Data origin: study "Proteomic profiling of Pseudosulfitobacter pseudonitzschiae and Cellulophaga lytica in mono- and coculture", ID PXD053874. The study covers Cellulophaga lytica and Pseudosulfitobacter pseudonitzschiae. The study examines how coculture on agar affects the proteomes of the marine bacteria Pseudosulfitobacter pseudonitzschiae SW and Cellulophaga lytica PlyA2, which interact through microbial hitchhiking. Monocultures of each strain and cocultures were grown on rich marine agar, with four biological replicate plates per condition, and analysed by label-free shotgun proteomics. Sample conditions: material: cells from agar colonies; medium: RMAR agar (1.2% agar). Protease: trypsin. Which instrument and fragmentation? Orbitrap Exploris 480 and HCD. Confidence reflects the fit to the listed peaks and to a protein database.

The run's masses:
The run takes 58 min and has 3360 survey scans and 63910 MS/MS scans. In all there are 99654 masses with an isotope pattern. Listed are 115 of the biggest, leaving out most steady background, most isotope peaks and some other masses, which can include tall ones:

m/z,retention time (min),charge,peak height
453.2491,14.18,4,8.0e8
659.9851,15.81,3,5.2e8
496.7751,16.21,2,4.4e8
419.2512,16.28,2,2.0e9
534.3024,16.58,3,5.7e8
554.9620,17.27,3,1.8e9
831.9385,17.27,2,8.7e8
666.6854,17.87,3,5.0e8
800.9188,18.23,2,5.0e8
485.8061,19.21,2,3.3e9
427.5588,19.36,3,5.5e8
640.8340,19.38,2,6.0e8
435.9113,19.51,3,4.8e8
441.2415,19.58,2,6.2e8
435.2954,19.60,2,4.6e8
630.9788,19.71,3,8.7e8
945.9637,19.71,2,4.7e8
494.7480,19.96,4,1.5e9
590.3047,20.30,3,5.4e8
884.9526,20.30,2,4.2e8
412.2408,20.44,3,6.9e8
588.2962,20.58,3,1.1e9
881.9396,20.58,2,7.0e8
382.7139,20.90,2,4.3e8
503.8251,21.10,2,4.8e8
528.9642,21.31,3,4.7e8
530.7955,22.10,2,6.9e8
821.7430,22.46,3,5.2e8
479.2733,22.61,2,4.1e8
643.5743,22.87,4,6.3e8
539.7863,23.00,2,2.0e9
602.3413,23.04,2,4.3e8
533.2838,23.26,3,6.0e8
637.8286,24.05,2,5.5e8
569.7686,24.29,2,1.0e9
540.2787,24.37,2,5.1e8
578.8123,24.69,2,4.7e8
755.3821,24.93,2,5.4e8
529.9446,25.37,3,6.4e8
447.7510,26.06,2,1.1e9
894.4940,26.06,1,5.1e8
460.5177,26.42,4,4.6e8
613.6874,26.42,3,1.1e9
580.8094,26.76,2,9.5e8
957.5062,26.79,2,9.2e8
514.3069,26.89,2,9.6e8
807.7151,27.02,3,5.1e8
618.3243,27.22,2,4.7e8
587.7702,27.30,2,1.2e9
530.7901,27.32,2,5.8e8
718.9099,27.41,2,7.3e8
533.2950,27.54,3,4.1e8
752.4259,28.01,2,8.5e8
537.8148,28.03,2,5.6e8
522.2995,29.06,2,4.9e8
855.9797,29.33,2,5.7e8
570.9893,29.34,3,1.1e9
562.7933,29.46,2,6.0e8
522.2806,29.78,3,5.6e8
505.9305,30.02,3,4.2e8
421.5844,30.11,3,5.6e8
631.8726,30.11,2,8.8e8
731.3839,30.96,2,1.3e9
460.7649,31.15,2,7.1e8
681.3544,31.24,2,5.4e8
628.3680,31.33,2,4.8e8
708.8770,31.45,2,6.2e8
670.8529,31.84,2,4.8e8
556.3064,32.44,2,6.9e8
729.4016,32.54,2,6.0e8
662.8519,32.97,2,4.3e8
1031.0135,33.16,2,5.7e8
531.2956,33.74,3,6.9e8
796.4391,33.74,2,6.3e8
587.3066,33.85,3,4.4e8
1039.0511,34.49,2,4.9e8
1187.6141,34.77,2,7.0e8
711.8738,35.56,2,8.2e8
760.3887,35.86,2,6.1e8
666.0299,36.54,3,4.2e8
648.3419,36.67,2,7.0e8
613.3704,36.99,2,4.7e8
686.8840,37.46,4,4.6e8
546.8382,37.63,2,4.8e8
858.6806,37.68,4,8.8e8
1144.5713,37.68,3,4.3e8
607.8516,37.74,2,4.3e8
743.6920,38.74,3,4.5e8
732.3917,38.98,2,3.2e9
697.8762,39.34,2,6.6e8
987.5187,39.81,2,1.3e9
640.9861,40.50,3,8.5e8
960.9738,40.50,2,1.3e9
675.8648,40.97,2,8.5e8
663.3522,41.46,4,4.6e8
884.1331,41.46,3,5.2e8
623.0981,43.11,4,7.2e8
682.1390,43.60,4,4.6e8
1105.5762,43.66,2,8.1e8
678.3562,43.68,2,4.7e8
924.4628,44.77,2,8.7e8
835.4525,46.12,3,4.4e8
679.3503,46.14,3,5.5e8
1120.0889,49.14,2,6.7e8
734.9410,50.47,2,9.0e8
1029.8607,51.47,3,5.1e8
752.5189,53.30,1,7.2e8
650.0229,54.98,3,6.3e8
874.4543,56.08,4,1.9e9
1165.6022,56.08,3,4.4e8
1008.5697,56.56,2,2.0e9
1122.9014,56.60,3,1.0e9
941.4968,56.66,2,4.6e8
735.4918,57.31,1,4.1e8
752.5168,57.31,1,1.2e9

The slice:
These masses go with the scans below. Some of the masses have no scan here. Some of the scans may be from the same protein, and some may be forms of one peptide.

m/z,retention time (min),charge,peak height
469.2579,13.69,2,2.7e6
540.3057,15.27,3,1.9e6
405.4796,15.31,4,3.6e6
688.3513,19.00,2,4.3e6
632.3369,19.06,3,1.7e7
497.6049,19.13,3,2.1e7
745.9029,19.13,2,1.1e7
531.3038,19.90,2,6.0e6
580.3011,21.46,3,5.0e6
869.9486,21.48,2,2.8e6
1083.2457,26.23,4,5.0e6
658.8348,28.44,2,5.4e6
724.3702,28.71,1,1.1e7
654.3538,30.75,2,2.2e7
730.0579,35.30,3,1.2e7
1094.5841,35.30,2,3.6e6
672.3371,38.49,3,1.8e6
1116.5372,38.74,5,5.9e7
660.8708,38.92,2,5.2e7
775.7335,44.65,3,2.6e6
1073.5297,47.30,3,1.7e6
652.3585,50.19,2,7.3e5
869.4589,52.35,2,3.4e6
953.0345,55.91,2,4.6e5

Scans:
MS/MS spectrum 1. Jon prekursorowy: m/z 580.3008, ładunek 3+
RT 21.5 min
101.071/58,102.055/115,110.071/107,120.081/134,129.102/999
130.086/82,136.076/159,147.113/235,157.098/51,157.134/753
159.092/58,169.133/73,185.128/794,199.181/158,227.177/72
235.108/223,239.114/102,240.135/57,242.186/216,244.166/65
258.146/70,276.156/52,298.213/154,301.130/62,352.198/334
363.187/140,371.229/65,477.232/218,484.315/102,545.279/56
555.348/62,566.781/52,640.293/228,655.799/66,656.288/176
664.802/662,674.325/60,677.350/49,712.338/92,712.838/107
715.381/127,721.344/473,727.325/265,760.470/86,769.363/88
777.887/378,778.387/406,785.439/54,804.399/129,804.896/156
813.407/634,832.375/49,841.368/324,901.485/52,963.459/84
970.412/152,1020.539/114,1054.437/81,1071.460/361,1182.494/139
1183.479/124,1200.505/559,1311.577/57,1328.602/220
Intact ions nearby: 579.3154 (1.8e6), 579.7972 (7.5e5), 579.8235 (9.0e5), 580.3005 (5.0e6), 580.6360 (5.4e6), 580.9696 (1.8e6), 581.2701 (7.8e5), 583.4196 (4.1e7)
Leading candidate: IAILKETENSYNSEK
P(correct): 99%
Alternatives: none found
From: Transcriptional regulator, LacI family (Celly_0704, F0RBS2)
Peak labels:
y1-H2O	129.102
b2	185.128
a2	157.134
y11²⁺	664.802
y14²⁺	813.407
y10	1200.505
y12²⁺	721.344
y13²⁺ 13C	778.387
y13²⁺	777.887
y9	1071.460
y7	841.368
y6	727.325
y1	147.113
y5	640.293
y11	1328.602
y4	477.232
int. LK	242.186
y11-NH3²⁺	656.288
Y immonium	136.076
int. IL-CO	199.181
y14-NH3²⁺	804.896
b3	298.213
y8	970.412
y3	363.187
y10-H2O	1182.494
y14-H2O²⁺	804.399
y10-NH3	1183.479
E immonium	102.055
y12-NH3²⁺	712.838
int. ILKE	484.315
y12-H2O²⁺	712.338
y1-NH3	130.086
y9-NH3	1054.437
int. IL	227.177
y2-H2O	258.146
y11-H2O²⁺	655.799
int. LKE	371.229
y11-NH3	1311.577
y2	276.156

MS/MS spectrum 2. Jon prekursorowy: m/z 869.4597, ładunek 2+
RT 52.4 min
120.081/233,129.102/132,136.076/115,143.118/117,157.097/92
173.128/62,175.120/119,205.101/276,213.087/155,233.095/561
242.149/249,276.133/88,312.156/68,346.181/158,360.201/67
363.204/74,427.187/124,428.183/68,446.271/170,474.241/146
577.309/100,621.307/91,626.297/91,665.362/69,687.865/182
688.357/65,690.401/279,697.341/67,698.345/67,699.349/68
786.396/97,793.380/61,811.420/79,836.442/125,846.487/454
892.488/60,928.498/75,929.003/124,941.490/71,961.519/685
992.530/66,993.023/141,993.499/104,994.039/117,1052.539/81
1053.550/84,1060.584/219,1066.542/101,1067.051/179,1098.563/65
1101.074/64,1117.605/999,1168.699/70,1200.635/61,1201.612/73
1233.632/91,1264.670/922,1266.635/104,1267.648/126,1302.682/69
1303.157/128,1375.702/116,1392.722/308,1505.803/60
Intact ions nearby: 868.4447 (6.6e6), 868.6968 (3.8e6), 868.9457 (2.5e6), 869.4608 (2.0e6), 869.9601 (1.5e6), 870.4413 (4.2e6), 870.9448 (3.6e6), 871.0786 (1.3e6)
Leading candidate: TMIQFGVDGVLMSLAR
P(correct): 99%
Alternatives: none found
From: Transcriptional regulator, LacI family (Celly_0704, F0RBS2)
Peak labels:
y11	1117.605
y12	1264.670
y9	961.519
b2	233.095
y8	846.487
y13	1392.722
y6	690.401
a2	205.101
int. IQ	242.149
F immonium	120.081
y10	1060.584
y13-H2O²⁺	687.865
y4	446.271
b3	346.181
b4	474.241
int. GV-CO	129.102
y1	175.120
y13-NH3	1375.702
y5	577.309
int. GV	157.097
b5	621.307
int. QF	276.133
y13-NH3²⁺	688.357
y14	1505.803

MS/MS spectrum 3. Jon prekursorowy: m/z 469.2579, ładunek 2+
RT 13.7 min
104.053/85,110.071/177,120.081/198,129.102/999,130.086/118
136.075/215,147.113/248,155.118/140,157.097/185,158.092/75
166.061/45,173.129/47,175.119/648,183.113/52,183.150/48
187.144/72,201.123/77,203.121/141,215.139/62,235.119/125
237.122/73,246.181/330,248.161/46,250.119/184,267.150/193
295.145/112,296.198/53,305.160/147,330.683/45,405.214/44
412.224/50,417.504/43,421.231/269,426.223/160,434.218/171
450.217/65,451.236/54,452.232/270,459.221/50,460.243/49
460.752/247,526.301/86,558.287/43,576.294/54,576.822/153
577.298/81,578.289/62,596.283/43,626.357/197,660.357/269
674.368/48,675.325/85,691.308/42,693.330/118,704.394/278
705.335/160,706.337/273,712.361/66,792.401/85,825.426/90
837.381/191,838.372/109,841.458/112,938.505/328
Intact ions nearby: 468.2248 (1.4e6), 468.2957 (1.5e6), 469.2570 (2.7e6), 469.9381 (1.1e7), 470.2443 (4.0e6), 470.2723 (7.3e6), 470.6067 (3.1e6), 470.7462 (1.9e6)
Leading candidate: no peptide assigned

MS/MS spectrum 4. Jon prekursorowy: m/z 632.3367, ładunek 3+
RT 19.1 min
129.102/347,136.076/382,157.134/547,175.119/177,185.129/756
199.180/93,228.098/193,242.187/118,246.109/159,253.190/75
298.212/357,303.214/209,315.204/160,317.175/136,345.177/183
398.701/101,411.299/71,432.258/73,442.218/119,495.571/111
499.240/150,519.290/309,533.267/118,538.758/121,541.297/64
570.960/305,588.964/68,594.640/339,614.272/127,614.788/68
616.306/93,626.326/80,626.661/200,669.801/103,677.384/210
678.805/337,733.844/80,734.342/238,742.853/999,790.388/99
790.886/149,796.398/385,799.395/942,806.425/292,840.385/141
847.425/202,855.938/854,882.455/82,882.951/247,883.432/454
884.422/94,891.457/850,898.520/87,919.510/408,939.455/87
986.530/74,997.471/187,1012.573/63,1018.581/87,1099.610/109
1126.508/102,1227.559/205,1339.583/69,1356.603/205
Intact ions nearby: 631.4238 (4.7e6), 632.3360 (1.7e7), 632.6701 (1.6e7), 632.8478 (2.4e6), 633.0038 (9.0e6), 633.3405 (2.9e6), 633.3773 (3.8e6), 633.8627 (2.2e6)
Against scan 1, the neutral mass is about 156.11 Da heavier. Shared peaks include that scan's b2 and b3. Moved by the same mass: that scan's y1 to 303.214 (y2 here), y2 to 432.258 (y3 here), y3 to 519.290 (y4 here), y5 to 796.398 (y6 here), y6 to 883.432 (y7 here).
Leading candidate: IAILKETENSYNSEKR
P(correct): 99%
Alternatives: none found
From: Transcriptional regulator, LacI family (Celly_0704, F0RBS2)
Peak labels:
y12²⁺	742.853
y13²⁺	799.395
y14²⁺	855.938
y15²⁺	891.457
b2	185.129
a2	157.134
y7	883.432
y6	796.398
Y immonium	136.076
b3	298.212
y15³⁺	594.640
y11²⁺	678.805
y4	519.290
y14³⁺	570.960
y15-NH3²⁺	882.951
y12-NH3²⁺	734.342
y2	303.214
y10	1227.559
y11	1356.603
y14-NH3²⁺	847.425
parent-NH3³⁺	626.661
y8	997.471
y1	175.119
y8²⁺	499.240
y13-NH3²⁺	790.886
y7²⁺	442.218
int. LK	242.187
y13³⁺	533.267
b10	1099.610
y11-H2O²⁺	669.801
y9	1126.508
y6²⁺	398.701
y13-H2O²⁺	790.388
y5-NH3	616.306
b8	898.520
y15-H2O²⁺	882.455
y12-H2O²⁺	733.844
parent-H2O³⁺	626.326
y3	432.258
b4	411.299
y11-NH3	1339.583
b10-H2O²⁺	541.297
b9	1012.573
Apparently also in the isolation window: SSAVIEGTVSVSK (2+, m/z 632.35): b3 246.109, b4 345.177, y7 677.384, y8 806.425, y9 919.510, y10 1018.581

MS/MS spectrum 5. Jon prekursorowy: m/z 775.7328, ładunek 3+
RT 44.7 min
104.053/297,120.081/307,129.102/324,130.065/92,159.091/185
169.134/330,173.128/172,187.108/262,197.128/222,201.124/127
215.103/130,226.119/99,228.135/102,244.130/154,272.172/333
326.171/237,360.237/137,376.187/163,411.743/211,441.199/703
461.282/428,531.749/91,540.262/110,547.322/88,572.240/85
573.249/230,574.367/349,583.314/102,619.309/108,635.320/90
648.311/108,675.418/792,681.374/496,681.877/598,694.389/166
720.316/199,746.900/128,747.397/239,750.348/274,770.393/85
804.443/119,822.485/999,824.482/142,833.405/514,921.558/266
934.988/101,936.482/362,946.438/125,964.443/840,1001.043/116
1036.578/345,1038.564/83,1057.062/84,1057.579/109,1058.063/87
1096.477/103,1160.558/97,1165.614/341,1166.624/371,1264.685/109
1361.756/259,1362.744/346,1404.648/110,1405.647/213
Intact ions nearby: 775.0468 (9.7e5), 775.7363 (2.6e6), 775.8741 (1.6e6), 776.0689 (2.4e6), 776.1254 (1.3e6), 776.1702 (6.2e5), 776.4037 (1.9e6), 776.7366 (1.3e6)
Leading candidate: unidentified

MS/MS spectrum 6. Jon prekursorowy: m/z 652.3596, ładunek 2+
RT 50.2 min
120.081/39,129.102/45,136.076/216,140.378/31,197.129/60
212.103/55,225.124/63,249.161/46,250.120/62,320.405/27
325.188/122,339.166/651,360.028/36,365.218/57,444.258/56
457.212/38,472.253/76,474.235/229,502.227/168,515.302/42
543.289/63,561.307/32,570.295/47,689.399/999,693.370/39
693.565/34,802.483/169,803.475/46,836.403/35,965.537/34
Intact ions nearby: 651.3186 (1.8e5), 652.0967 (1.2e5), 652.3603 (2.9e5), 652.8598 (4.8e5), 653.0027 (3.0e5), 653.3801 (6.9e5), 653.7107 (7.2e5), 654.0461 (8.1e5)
Leading candidate: (-17.03)-QLNYIPNLFAK
P(correct): 99%
Alternatives: none found
From: Transcriptional regulator, LacI family (Celly_0704, F0RBS2)
Peak labels:
y6	689.399
b3	339.166
a4	474.235
Y immonium	136.076
y7	802.483
b4	502.227
int. IPN	325.188
int. PNLF	472.253
b2	225.124
int. PNLFA	543.289
a2	197.129
y3	365.218
int. PN	212.103
y1-H2O	129.102
F immonium	120.081
y8	965.537

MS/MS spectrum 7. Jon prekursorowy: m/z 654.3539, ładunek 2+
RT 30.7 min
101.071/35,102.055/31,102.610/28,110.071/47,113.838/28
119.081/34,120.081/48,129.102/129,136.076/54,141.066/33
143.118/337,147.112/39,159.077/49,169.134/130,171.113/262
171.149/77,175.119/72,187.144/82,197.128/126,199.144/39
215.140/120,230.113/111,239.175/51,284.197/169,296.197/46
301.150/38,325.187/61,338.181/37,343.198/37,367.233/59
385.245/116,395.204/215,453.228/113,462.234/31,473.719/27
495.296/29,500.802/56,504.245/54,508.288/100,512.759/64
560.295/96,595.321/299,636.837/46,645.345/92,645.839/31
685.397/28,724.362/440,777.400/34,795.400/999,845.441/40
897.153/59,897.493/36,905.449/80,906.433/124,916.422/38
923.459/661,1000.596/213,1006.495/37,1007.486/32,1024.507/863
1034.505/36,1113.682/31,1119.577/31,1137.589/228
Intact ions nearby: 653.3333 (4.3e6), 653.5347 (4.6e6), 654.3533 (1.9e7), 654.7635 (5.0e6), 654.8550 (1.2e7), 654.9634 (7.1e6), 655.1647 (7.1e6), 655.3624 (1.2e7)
Leading candidate: GILTQAESLGYR
P(correct): 99%
Alternatives: none found
From: Transcriptional regulator, LacI family (Celly_0704, F0RBS2)
Peak labels:
y7	795.400
y9	1024.507
y8	923.459
y6	724.362
a2	143.118
y5	595.321
b2	171.113
y10	1137.589
y3	395.204
b3	284.197
int. LT-H2O	197.128
y8-NH3	906.433
int. LT	215.140
b4	385.245
y8-H2O²⁺	453.228
int. TQ	230.113
y4	508.288
y10-H2O²⁺	560.295
parent-H2O²⁺	645.345
int. LT-CO	187.144
y8-H2O	905.449
y1	175.119
y9²⁺	512.759
int. LTQ-H2O	325.187
b4-H2O	367.233
Y immonium	136.076
y9-NH3²⁺	504.245
int. TQA	301.150
y9-H2O	1006.495
int. LTQ	343.198
y2	338.181
Q immonium	101.071
y9-NH3	1007.486
E immonium	102.055
parent-NH3²⁺	645.839
y8²⁺	462.234
y10-H2O	1119.577
b5-H2O	495.296

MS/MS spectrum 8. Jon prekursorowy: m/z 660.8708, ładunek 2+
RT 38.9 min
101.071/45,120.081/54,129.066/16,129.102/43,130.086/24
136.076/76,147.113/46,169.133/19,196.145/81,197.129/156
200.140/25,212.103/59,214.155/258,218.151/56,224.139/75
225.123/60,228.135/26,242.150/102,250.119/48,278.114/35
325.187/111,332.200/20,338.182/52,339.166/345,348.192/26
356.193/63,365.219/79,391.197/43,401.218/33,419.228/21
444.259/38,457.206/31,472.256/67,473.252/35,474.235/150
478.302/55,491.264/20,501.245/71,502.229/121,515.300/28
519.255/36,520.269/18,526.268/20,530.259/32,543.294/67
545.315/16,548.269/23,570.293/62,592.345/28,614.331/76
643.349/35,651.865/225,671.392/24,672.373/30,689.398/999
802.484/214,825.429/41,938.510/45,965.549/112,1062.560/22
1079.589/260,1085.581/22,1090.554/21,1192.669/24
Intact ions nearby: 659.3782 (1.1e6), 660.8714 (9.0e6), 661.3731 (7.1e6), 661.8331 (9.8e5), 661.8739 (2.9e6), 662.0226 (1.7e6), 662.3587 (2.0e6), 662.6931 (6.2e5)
Compared with scan 6, this peptide measures about 17.02 Da heavier. Shared peaks include that scan's y3, y6, y7 and y8. Moved by the same mass: scan 6's b2 to 242.150, b3 to 356.193, b4 to 519.255.
Leading candidate: QLNYIPNLFAK
P(correct): 99%
Alternatives: none found
From: Transcriptional regulator, LacI family (Celly_0704, F0RBS2)
Peak labels:
y6	689.398
b3-NH3	339.166
y9	1079.589
a2	214.155
parent-H2O²⁺	651.865
y7	802.484
b4-NH3	502.229
y8	965.549
int. IPN	325.187
b2	242.150
y3	365.219
b5-H2O	614.331
Y immonium	136.076
b2-H2O	224.139
b4-H2O	501.245
int. PNLF	472.256
int. PNLFA	543.294
b3	356.193
b2-NH3	225.123
int. PN	212.103
y2	218.151
y4	478.302
F immonium	120.081
b3-H2O	338.182
int. NY-CO	250.119
y1	147.113
a1	101.071
b8-H2O	938.510
int. LNY	391.197
y1-H2O	129.102
b7-H2O	825.429
b4	519.255
int. NY	278.114
y6-NH3	672.373
y5	592.345
y3-NH3	348.192
int. LN	228.135
y2-H2O	200.140
y10	1192.669
y1-NH3	130.086
y9-NH3	1062.560
b9-H2O	1085.581
a4	491.264
int. LFA	332.200

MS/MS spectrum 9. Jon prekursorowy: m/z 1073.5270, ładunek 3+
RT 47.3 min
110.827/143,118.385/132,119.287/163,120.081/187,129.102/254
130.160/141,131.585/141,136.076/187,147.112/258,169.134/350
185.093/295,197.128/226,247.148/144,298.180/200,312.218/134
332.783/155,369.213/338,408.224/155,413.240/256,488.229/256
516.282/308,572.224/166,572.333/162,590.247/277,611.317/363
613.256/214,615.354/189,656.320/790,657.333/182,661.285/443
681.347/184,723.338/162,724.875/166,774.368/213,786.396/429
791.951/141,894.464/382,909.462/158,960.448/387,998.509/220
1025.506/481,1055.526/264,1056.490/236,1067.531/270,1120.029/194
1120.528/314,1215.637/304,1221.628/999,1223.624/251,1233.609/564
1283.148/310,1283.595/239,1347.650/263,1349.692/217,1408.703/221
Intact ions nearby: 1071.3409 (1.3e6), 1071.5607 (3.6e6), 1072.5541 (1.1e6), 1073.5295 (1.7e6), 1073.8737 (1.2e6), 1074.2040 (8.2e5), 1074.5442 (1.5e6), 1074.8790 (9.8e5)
Leading candidate: SPIAFVYLHGFGASYAEGEPVMSQLSANFK isolated at M+1
P(correct): 90%
Alternatives: none found
From: Uncharacterized protein (Celly_0552, F0RAJ4)
Peak labels:
y11	1221.628
y9	1025.506
y8	894.464
y11²⁺	611.317
b4	369.213
b5	516.282
b2	185.093
parent-NH3³⁺	1067.531
y1	147.112
y1-H2O	129.102
b3	298.180
b6	615.354
Y immonium	136.076
F immonium	120.081
y3	408.224

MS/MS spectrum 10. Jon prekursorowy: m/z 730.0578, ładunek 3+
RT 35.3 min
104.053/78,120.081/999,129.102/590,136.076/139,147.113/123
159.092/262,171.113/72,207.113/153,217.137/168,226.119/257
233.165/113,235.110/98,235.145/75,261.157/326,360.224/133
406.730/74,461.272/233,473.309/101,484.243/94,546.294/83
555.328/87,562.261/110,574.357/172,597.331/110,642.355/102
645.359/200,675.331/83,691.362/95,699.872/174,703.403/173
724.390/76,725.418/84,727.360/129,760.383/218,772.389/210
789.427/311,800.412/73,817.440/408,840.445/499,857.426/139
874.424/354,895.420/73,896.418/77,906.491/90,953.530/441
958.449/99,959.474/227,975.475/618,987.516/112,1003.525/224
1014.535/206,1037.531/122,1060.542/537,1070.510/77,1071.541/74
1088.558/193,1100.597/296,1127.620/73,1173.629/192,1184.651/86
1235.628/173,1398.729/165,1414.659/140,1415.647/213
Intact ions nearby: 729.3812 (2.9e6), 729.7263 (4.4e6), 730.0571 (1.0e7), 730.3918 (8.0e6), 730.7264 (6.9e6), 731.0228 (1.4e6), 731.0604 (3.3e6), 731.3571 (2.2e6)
Leading candidate: LDKPSEGLIFLTNDGDIVNK
P(correct): 99%
Alternatives: none found
From: Pseudouridine synthase (Celly_2514, F0RI50)
Peak labels:
F immonium	120.081
y9	975.475
y1-H2O	129.102
b8	840.445
b9	953.530
y8	874.424
y2	261.157
b10	1100.597
y7	760.383
y6	645.359
y10	1088.558
y11	1235.628
y3	360.224
b7	727.360
y1	147.113
y4	473.309
y9-NH3	958.449
int. PSEGL	484.243
y10-NH3	1071.541
int. GL	171.113

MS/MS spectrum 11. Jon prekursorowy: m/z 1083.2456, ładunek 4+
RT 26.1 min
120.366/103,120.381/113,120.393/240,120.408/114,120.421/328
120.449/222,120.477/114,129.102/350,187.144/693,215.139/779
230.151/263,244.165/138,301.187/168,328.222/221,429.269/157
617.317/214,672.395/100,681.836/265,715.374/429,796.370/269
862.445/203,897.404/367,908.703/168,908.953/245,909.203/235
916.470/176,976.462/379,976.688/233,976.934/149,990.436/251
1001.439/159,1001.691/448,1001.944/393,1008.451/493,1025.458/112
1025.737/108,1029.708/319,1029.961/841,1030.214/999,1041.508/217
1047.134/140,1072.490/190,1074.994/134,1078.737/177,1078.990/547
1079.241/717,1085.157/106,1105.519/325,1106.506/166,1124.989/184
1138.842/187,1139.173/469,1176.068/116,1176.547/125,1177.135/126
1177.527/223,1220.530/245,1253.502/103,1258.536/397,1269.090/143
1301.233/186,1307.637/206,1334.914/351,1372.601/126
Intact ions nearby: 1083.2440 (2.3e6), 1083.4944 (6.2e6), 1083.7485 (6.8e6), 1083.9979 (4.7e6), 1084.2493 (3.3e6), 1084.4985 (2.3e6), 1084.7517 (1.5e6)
Leading candidate: unassigned

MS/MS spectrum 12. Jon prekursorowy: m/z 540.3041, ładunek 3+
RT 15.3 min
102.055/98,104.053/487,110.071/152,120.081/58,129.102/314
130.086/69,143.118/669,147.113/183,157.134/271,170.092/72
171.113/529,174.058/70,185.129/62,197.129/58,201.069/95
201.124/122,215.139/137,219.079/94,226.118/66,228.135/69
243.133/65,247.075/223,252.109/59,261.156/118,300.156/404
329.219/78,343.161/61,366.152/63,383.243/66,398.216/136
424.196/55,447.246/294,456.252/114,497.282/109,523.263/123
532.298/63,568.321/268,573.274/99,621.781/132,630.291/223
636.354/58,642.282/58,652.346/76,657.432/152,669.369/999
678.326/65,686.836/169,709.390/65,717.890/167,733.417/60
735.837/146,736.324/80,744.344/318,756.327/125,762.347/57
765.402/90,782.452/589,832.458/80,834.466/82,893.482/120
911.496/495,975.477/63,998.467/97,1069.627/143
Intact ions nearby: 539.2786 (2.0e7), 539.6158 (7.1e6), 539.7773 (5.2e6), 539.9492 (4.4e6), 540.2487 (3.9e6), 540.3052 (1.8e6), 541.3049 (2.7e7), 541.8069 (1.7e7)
Leading candidate: ALNNHPDISPATIKK
P(correct): 90%
Alternatives: none found
From: Transcriptional regulator, LacI family (Celly_0704, F0RBS2)
Peak labels:
b7-H2O	744.344
y1-H2O	129.102
a2	157.134
y1	147.113
y13²⁺	717.890
H immonium	110.071
y6	657.432
y10	1069.627
y6²⁺	329.219
y1-NH3	130.086
b2	185.129
b7	762.347
Apparently also in the isolation window: GLEITANHVK (2+, m/z 541.30): b2 171.113, b3 300.156, y3 383.243, y4 497.282, y5 568.321, y6 669.369, y7 782.452, y8 911.496

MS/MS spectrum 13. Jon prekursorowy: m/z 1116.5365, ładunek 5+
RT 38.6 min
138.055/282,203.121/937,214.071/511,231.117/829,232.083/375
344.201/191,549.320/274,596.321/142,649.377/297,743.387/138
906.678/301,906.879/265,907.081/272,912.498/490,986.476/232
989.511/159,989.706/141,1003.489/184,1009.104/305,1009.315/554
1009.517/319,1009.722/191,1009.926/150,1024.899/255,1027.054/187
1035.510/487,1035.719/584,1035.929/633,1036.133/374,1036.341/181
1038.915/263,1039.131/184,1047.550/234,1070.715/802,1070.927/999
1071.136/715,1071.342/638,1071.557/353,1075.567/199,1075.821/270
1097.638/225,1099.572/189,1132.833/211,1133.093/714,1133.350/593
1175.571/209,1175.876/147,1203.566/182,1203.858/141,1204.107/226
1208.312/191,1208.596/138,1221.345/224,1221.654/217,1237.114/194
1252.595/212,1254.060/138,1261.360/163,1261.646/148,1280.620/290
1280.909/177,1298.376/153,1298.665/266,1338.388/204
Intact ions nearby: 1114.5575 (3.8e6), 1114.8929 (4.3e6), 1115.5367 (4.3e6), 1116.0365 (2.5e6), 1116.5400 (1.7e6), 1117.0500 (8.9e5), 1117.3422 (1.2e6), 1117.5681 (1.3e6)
Leading candidate: unassigned

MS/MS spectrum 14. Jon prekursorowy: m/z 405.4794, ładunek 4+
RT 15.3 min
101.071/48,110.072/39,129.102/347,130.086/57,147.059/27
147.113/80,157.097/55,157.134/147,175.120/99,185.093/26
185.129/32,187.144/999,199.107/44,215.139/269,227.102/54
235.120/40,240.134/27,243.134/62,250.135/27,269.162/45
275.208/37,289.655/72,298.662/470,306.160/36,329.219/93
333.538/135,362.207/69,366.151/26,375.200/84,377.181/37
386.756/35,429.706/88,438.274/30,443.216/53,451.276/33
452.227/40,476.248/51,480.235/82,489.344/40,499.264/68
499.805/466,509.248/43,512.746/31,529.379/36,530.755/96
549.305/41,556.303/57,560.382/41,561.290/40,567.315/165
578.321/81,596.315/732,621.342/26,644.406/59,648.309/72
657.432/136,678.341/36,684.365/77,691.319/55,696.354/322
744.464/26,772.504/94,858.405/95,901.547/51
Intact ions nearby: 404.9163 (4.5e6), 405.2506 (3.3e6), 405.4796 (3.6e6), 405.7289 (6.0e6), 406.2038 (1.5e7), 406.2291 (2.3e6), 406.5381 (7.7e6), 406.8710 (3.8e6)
The same neutral mass as scan 12, at another charge and at about the same time. Shared peaks include scan 12's b2, y1, y6 and y6²⁺.
Leading candidate: ALNNHPDISPATIKK
P(correct): 90%
Alternatives: none found
From: Transcriptional regulator, LacI family (Celly_0704, F0RBS2)
Peak labels:
y1-H2O	129.102
a2	157.134
y6	657.432
b8-NH3	858.405
y6²⁺	329.219
b8-NH3²⁺	429.706
y1	147.113
y1-NH3	130.086
y5	560.382
y4	489.344
H immonium	110.072
y2	275.208
b2	185.129
y7	744.464

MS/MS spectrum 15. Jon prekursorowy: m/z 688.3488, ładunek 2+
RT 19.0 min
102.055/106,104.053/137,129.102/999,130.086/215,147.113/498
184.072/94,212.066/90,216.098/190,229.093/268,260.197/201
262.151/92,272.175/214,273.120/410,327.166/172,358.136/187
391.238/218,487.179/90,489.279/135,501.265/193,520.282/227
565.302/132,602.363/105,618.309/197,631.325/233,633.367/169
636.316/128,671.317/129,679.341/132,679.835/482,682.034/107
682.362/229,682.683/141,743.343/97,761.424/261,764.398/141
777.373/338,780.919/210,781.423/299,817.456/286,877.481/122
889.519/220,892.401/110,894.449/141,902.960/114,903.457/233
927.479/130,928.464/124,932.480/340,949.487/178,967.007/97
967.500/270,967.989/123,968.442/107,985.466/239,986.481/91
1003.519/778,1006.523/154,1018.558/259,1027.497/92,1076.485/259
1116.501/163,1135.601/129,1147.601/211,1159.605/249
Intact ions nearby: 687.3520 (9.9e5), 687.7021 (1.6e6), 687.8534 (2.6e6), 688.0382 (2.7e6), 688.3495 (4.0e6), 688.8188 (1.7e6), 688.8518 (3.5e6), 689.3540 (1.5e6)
Leading candidate: NNEEKQIEMLK
P(correct): 99%
Alternatives: none found
From: Transcriptional regulator, LacI family (Celly_0704, F0RBS2)
Peak labels:
y1-H2O	129.102
y1	147.113
parent-NH3²⁺	679.835
b2	229.093
y6	761.424
y8	1018.558
b8	985.466
y10²⁺	631.325
y4	520.282
y7	889.519
y3	391.238
y1-NH3	130.086
y9	1147.601
y2	260.197
y8-NH3²⁺	501.265
b3	358.136
y5	633.367
b9	1116.501
M immonium	104.053
parent-H2O²⁺	679.341
y9-H2O²⁺	565.302
b8-NH3	968.442
E immonium	102.055
b2-NH3	212.066
b4	487.179

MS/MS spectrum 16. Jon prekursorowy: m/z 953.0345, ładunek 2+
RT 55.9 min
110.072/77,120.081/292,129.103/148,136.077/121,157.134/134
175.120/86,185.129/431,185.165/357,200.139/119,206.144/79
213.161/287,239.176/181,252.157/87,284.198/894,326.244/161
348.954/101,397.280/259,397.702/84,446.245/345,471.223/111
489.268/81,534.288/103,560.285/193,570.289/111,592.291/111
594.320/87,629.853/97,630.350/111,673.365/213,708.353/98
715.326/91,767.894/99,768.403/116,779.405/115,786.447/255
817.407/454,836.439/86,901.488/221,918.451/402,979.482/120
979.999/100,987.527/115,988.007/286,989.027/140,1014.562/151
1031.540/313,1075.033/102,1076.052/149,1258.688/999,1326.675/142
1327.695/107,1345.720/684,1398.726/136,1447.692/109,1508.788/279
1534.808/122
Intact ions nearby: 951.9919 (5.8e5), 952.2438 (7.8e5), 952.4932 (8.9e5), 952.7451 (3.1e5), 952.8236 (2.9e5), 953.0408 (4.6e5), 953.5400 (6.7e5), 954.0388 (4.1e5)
Leading candidate: ALVLYSPFIDLLNPAMK
P(correct): 99%
Alternatives: none found
From: Uncharacterized protein (Celly_0552, F0RAJ4)
Peak labels:
y11	1258.688
b3	284.198
y12	1345.720
b2	185.129
int. LV-CO	185.165
y4	446.245
F immonium	120.081
int. LV	213.161
y13	1508.788
b4	397.280
y7	786.447
y8	901.488
y6	673.365
y5	560.285
int. LVL	326.244
y9	1014.562
y1-H2O	129.103
a2	157.134
Y immonium	136.077
y11²⁺ 13C	630.350
y12-H2O	1327.695
y11²⁺	629.853
int. FIDL	489.268
Apparently also in the isolation window: NLNEVEEIAGNIIGMNLITPQTSAEGK (3+, m/z 952.49): b4 471.223, b5 570.289, y6 592.291, y8 817.407, y9 918.451, y10 1031.540

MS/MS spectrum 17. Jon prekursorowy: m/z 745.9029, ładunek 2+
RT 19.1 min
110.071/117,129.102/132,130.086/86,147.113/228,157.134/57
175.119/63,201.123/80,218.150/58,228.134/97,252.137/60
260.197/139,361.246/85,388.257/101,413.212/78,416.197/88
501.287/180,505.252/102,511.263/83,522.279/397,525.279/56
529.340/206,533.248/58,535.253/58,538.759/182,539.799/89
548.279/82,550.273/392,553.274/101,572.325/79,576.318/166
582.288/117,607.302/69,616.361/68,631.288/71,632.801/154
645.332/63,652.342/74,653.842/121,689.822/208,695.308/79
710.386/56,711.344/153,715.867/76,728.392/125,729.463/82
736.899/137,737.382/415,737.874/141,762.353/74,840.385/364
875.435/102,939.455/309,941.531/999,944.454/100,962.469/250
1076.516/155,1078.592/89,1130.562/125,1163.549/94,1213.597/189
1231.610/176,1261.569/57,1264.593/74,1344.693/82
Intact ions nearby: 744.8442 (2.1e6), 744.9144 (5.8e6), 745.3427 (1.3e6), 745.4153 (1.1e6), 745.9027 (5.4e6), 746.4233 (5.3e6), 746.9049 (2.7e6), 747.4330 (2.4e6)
Against scan 14, this peptide measures about 128.10 Da lighter. Shared peaks include scan 14's y1. Shifted by that mass: scan 14's y4 to 361.246 (y3 here), y6 to 529.340 (y5 here), y7 to 616.361 (y6 here).
Leading candidate: ALNNHPDISPATIK
P(correct): 99%
Alternatives: none found
From: Transcriptional regulator, LacI family (Celly_0704, F0RBS2)
Peak labels:
y9	941.531
parent-NH3²⁺	737.382
a5	522.279
b5	550.273
b9	962.469
y1	147.113
y5	529.340
b12-H2O	1213.597
b12	1231.610
y2	260.197
parent-H2O²⁺	736.899
y1-H2O	129.102
b11	1130.562
y12²⁺	653.842
H immonium	110.071
b8	875.435
b9-H2O	944.454
int. LN	228.134
y10²⁺	539.799
y10	1078.592
y1-NH3	130.086
y3	361.246
b13	1344.693
int. IS	201.123
b4	413.212
b7	762.353
b12-H2O²⁺	607.302
y6	616.361
y12-NH3²⁺	645.332
b5-NH3	533.248
a2	157.134
y13²⁺	710.386

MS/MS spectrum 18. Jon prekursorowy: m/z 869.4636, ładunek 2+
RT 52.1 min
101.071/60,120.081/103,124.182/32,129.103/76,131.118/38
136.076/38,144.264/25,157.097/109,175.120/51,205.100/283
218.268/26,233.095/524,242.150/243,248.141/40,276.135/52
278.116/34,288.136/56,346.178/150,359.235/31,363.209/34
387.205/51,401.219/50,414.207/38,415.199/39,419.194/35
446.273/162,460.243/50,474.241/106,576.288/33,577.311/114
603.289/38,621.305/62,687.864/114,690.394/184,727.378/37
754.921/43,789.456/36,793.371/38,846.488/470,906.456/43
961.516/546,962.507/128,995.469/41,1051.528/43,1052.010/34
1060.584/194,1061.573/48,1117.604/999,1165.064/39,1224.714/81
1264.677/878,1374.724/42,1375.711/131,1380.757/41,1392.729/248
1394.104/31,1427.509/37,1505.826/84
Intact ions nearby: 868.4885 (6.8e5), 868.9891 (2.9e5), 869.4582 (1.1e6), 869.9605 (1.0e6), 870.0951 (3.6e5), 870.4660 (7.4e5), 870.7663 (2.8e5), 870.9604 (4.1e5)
The same precursor as scan 2 and at about the same time. The peaks in common include that scan's y6, y8, y9, y10, y11, y12, y13 and y14.
Leading candidate: TMIQFGVDGVLMSLAR
P(correct): 90%
Alternatives: none found
From: Transcriptional regulator, LacI family (Celly_0704, F0RBS2)
Peak labels:
y11	1117.604
y12	1264.677
y9	961.516
b2	233.095
y8	846.488
a2	205.100
y13	1392.729
int. IQ	242.150
y10	1060.584
y6	690.394
y4	446.273
b3	346.178
y13-NH3	1375.711
y13-H2O²⁺	687.864
y5	577.311
int. GV	157.097
b4	474.241
F immonium	120.081
y14	1505.826
int. GV-CO	129.103
b5	621.305
Q immonium	101.071
int. QF	276.135
y1	175.120
int. GVLM	401.219
y13-H2O	1374.724
int. QF-CO	248.141
b5-H2O	603.289
y7	789.456
int. FGVD	419.194
y3	359.235

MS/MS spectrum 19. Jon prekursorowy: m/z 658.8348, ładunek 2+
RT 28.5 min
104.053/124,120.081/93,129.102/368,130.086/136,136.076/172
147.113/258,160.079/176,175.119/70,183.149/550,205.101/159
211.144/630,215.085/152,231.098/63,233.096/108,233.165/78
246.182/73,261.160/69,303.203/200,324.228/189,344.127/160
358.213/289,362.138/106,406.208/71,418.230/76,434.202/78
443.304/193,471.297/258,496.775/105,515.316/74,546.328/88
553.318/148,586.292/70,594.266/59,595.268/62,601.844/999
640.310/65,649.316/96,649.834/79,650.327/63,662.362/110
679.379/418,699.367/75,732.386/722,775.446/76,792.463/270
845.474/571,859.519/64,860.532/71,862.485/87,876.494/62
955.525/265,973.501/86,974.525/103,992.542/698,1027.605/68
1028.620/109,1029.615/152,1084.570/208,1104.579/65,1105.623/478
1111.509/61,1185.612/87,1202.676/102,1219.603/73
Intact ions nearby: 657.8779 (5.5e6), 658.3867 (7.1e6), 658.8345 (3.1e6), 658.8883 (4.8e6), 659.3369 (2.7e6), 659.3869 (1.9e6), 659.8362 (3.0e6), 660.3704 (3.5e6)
Leading candidate: MTEYLGYNVVK
P(correct): 99%
Alternatives: none found
From: Pseudouridine synthase (Celly_2514, F0RI50)
Peak labels:
y6	679.379
y1-H2O	129.102
y7	792.463
y8	955.525
y1	147.113
y9	1084.570
Y immonium	136.076
b3-H2O	344.127
a2	205.101
b2-H2O	215.085
y1-NH3	130.086
M immonium	104.053
b2	233.096
b3	362.138
y10	1185.612
int. GYNV	434.202
y2	246.182
Apparently also in the isolation window: LPLFIGEKDGVK (2+, m/z 658.39): b2 211.144, y3 303.203, b3 324.228, y4 418.230, b4 471.297, y5 546.328, y7 732.386, y8 845.474, y9 992.542, y10 1105.623, y11 1202.676

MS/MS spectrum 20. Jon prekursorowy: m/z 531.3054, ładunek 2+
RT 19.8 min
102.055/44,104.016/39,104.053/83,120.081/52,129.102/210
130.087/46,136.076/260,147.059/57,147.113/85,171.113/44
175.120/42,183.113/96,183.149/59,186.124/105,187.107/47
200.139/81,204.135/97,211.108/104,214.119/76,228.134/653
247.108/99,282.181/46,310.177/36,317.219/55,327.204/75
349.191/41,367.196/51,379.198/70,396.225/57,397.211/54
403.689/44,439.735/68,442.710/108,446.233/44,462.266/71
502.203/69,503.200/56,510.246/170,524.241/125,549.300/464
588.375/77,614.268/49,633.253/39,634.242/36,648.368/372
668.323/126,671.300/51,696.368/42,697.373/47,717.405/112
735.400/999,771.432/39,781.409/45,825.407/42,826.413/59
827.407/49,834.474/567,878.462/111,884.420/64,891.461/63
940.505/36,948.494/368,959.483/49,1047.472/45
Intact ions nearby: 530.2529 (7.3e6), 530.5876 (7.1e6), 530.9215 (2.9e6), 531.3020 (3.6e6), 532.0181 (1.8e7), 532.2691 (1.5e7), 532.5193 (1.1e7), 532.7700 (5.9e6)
Leading candidate: LNVSVSTVSR
P(correct): 90%
Alternatives: none found
From: Transcriptional regulator, LacI family (Celly_0704, F0RBS2)
Peak labels:
y7	735.400
b2	228.134
y8	834.474
y5	549.300
y6	648.368
b2-NH3	211.108
a2	200.139
b3	327.204
y4	462.266
b4-H2O	396.225
b4-NH3	397.211
int. VS	187.107
y1	175.120
b3-NH3	310.177
Apparently also in the isolation window: VNPHHGGQGYVTPIDSVGYK (4+, m/z 532.02): y1 147.113, b2 214.119, y3 367.196, y6 668.323, y7 781.409, y8 878.462, b10 1047.472

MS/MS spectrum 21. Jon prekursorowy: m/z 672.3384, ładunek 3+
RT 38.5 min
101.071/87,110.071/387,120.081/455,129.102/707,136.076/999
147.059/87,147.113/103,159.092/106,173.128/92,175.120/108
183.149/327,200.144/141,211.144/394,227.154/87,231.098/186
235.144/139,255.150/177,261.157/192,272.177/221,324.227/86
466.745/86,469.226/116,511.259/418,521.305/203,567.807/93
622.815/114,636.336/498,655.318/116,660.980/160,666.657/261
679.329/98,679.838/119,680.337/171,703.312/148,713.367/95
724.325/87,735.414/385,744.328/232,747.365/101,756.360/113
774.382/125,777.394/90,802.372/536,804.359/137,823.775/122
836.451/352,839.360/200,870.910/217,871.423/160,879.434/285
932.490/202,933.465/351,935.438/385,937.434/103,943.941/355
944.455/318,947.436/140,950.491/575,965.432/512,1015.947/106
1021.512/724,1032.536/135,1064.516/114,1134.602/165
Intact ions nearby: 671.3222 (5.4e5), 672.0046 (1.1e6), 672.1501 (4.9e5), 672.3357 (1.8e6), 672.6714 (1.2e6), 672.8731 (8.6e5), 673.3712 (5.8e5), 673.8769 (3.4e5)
Leading candidate: SKDWEGVYVNTVDFLNK isolated at M+1
P(correct): 99%
Alternatives: none found
From: Uncharacterized protein (Celly_0552, F0RAJ4)
Peak labels:
Y immonium	136.076
y1-H2O	129.102
y8	950.491
b7	802.372
b8	965.432
y5	636.336
F immonium	120.081
y6	735.414
y7	836.451
y8-NH3	933.465
y4	521.305
y8-H2O	932.490
y2	261.157
b6	703.312
b8-H2O	947.436
y9-NH3	1032.536
a7	774.382
b9	1064.516
W immonium	159.092
y1	147.113
y8-H2O²⁺	466.745

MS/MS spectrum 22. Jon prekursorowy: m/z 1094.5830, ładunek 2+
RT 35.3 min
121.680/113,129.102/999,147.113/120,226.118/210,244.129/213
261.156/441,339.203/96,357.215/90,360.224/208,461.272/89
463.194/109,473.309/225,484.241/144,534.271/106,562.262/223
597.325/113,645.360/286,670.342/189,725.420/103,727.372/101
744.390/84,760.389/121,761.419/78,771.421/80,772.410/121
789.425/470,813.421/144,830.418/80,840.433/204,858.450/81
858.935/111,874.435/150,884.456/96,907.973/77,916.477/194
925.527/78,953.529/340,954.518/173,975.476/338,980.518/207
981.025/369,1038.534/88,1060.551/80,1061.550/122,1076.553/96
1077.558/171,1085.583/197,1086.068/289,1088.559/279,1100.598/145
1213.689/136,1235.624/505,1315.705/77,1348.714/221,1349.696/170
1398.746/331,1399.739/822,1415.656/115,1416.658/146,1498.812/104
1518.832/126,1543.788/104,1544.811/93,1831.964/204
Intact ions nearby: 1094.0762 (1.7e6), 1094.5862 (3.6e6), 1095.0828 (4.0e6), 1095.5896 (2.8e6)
Same neutral mass as scan 10, in a different charge state and at about the same time. Shared peaks include scan 10's y3, y4, y6, y7, y8, y9, y10 and y11.
Leading candidate: LDKPSEGLIFLTNDGDIVNK
P(correct): 99%
Alternatives: none found
From: Pseudouridine synthase (Celly_2514, F0RI50)
Peak labels:
y1-H2O	129.102
y11	1235.624
y2	261.156
y18²⁺ 13C	981.025
b9	953.529
y9	975.476
parent-NH3²⁺	1086.068
y6	645.360
y10	1088.559
y4	473.309
y12	1348.714
y2-NH3	244.129
y3	360.224
y18²⁺	980.518
y17	1831.964
b8	840.433
parent-H2O²⁺	1085.583
y17²⁺	916.477
b6	670.342
y8	874.435
b10	1100.598
int. PSEGL	484.241
b11	1213.689
y14	1518.832
y7	760.389
b14²⁺	772.410
y1	147.113
int. PSEGLI	597.325
y16-H2O²⁺	858.935
b14	1543.788
b7	727.372
b3-H2O	339.203
b3	357.215
y17-NH3²⁺	907.973

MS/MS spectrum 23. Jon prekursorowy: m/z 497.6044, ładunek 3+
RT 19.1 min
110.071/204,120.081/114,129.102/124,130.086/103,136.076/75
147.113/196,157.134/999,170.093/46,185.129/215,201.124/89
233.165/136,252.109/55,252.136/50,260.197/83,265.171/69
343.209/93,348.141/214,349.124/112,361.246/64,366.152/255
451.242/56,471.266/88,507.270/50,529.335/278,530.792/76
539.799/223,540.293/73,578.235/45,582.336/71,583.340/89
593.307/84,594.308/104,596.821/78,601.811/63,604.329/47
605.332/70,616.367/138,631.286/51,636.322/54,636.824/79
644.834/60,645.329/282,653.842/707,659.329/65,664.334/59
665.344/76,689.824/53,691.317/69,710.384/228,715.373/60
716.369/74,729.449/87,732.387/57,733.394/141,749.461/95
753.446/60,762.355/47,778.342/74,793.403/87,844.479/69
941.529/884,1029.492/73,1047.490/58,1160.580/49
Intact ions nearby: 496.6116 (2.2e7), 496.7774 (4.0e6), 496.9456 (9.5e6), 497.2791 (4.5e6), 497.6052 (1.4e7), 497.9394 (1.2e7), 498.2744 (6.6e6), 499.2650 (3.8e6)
Same neutral mass as scan 17, in a different charge state and at about the same time. Shared peaks include scan 17's y2, y3, y5, y6, y9, y10²⁺, y12²⁺ and y13²⁺.
Leading candidate: ALNNHPDISPATIK
P(correct): 99%
Alternatives: none found
From: Transcriptional regulator, LacI family (Celly_0704, F0RBS2)
Peak labels:
a2	157.134
y9	941.529
y12²⁺	653.842
y12-NH3²⁺	645.329
y5	529.335
int. NNH	366.152
y13²⁺	710.384
y10²⁺	539.799
b2	185.129
H immonium	110.071
y1	147.113
y6	616.367
y1-H2O	129.102
y1-NH3	130.086
int. IS	201.124
y9²⁺	471.266
y7	729.449
y2	260.197
y11²⁺	596.821
y10-H2O²⁺	530.792
y5²⁺	265.171
y8	844.479
y3	361.246
y12-H2O²⁺	644.834
b13-NH3²⁺	664.334
int. NH	252.109
b7	762.355

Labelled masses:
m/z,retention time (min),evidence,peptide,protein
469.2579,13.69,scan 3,not assigned,-
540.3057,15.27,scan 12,ALNNHPDISPATIKK,"Transcriptional regulator, LacI family (F0RBS2)"
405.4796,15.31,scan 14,ALNNHPDISPATIKK,"Transcriptional regulator, LacI family (F0RBS2)"
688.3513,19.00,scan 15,NNEEKQIEMLK,"Transcriptional regulator, LacI family (F0RBS2)"
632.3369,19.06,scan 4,IAILKETENSYNSEKR,"Transcriptional regulator, LacI family (F0RBS2)"
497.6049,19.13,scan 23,ALNNHPDISPATIK,"Transcriptional regulator, LacI family (F0RBS2)"
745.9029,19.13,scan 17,ALNNHPDISPATIK,"Transcriptional regulator, LacI family (F0RBS2)"
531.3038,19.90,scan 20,LNVSVSTVSR,"Transcriptional regulator, LacI family (F0RBS2)"
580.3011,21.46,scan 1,IAILKETENSYNSEK,"Transcriptional regulator, LacI family (F0RBS2)"
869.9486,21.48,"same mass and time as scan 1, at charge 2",IAILKETENSYNSEK,"Transcriptional regulator, LacI family (F0RBS2)"
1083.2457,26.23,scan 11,not assigned,-
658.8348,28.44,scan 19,MTEYLGYNVVK,Pseudouridine synthase (F0RI50)
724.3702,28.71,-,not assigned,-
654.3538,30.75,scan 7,GILTQAESLGYR,"Transcriptional regulator, LacI family (F0RBS2)"
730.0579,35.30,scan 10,LDKPSEGLIFLTNDGDIVNK,Pseudouridine synthase (F0RI50)
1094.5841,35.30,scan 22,LDKPSEGLIFLTNDGDIVNK,Pseudouridine synthase (F0RI50)
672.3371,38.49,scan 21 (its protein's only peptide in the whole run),SKDWEGVYVNTVDFLNK isolated at M+1,Uncharacterized protein (F0RAJ4) (rests on one peptide)
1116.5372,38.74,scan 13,not assigned,-
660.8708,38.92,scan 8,QLNYIPNLFAK,"Transcriptional regulator, LacI family (F0RBS2)"
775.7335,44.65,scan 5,not assigned,-
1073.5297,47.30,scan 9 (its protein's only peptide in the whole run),SPIAFVYLHGFGASYAEGEPVMSQLSANFK isolated at M+1,Uncharacterized protein (F0RAJ4) (rests on one peptide)
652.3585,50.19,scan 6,(-17.03)-QLNYIPNLFAK,"Transcriptional regulator, LacI family (F0RBS2)"
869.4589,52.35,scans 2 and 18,TMIQFGVDGVLMSLAR,"Transcriptional regulator, LacI family (F0RBS2)"
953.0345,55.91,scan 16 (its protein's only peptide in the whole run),ALVLYSPFIDLLNPAMK,Uncharacterized protein (F0RAJ4) (rests on one peptide)

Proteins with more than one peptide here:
- Scans 1, 2, 4, 6, 7, 8, 12, 14, 15, 17, 18, 20 and 23: 9 peptides of Transcriptional regulator, LacI family (Celly_0704, F0RBS2). These scans cover residues 16-40, 47-57, 85-96, 104-130 and 185-200 of its 341 residues.
- Scans 9, 16 and 21: 3 peptides of Uncharacterized protein (Celly_0552, F0RAJ4). These scans cover residues 66-95, 164-180 and 298-314 of its 317 residues.
- Scans 10, 19 and 22: 2 peptides of Pseudouridine synthase (Celly_2514, F0RI50). These scans cover residues 106-125 and 192-202 of its 245 residues.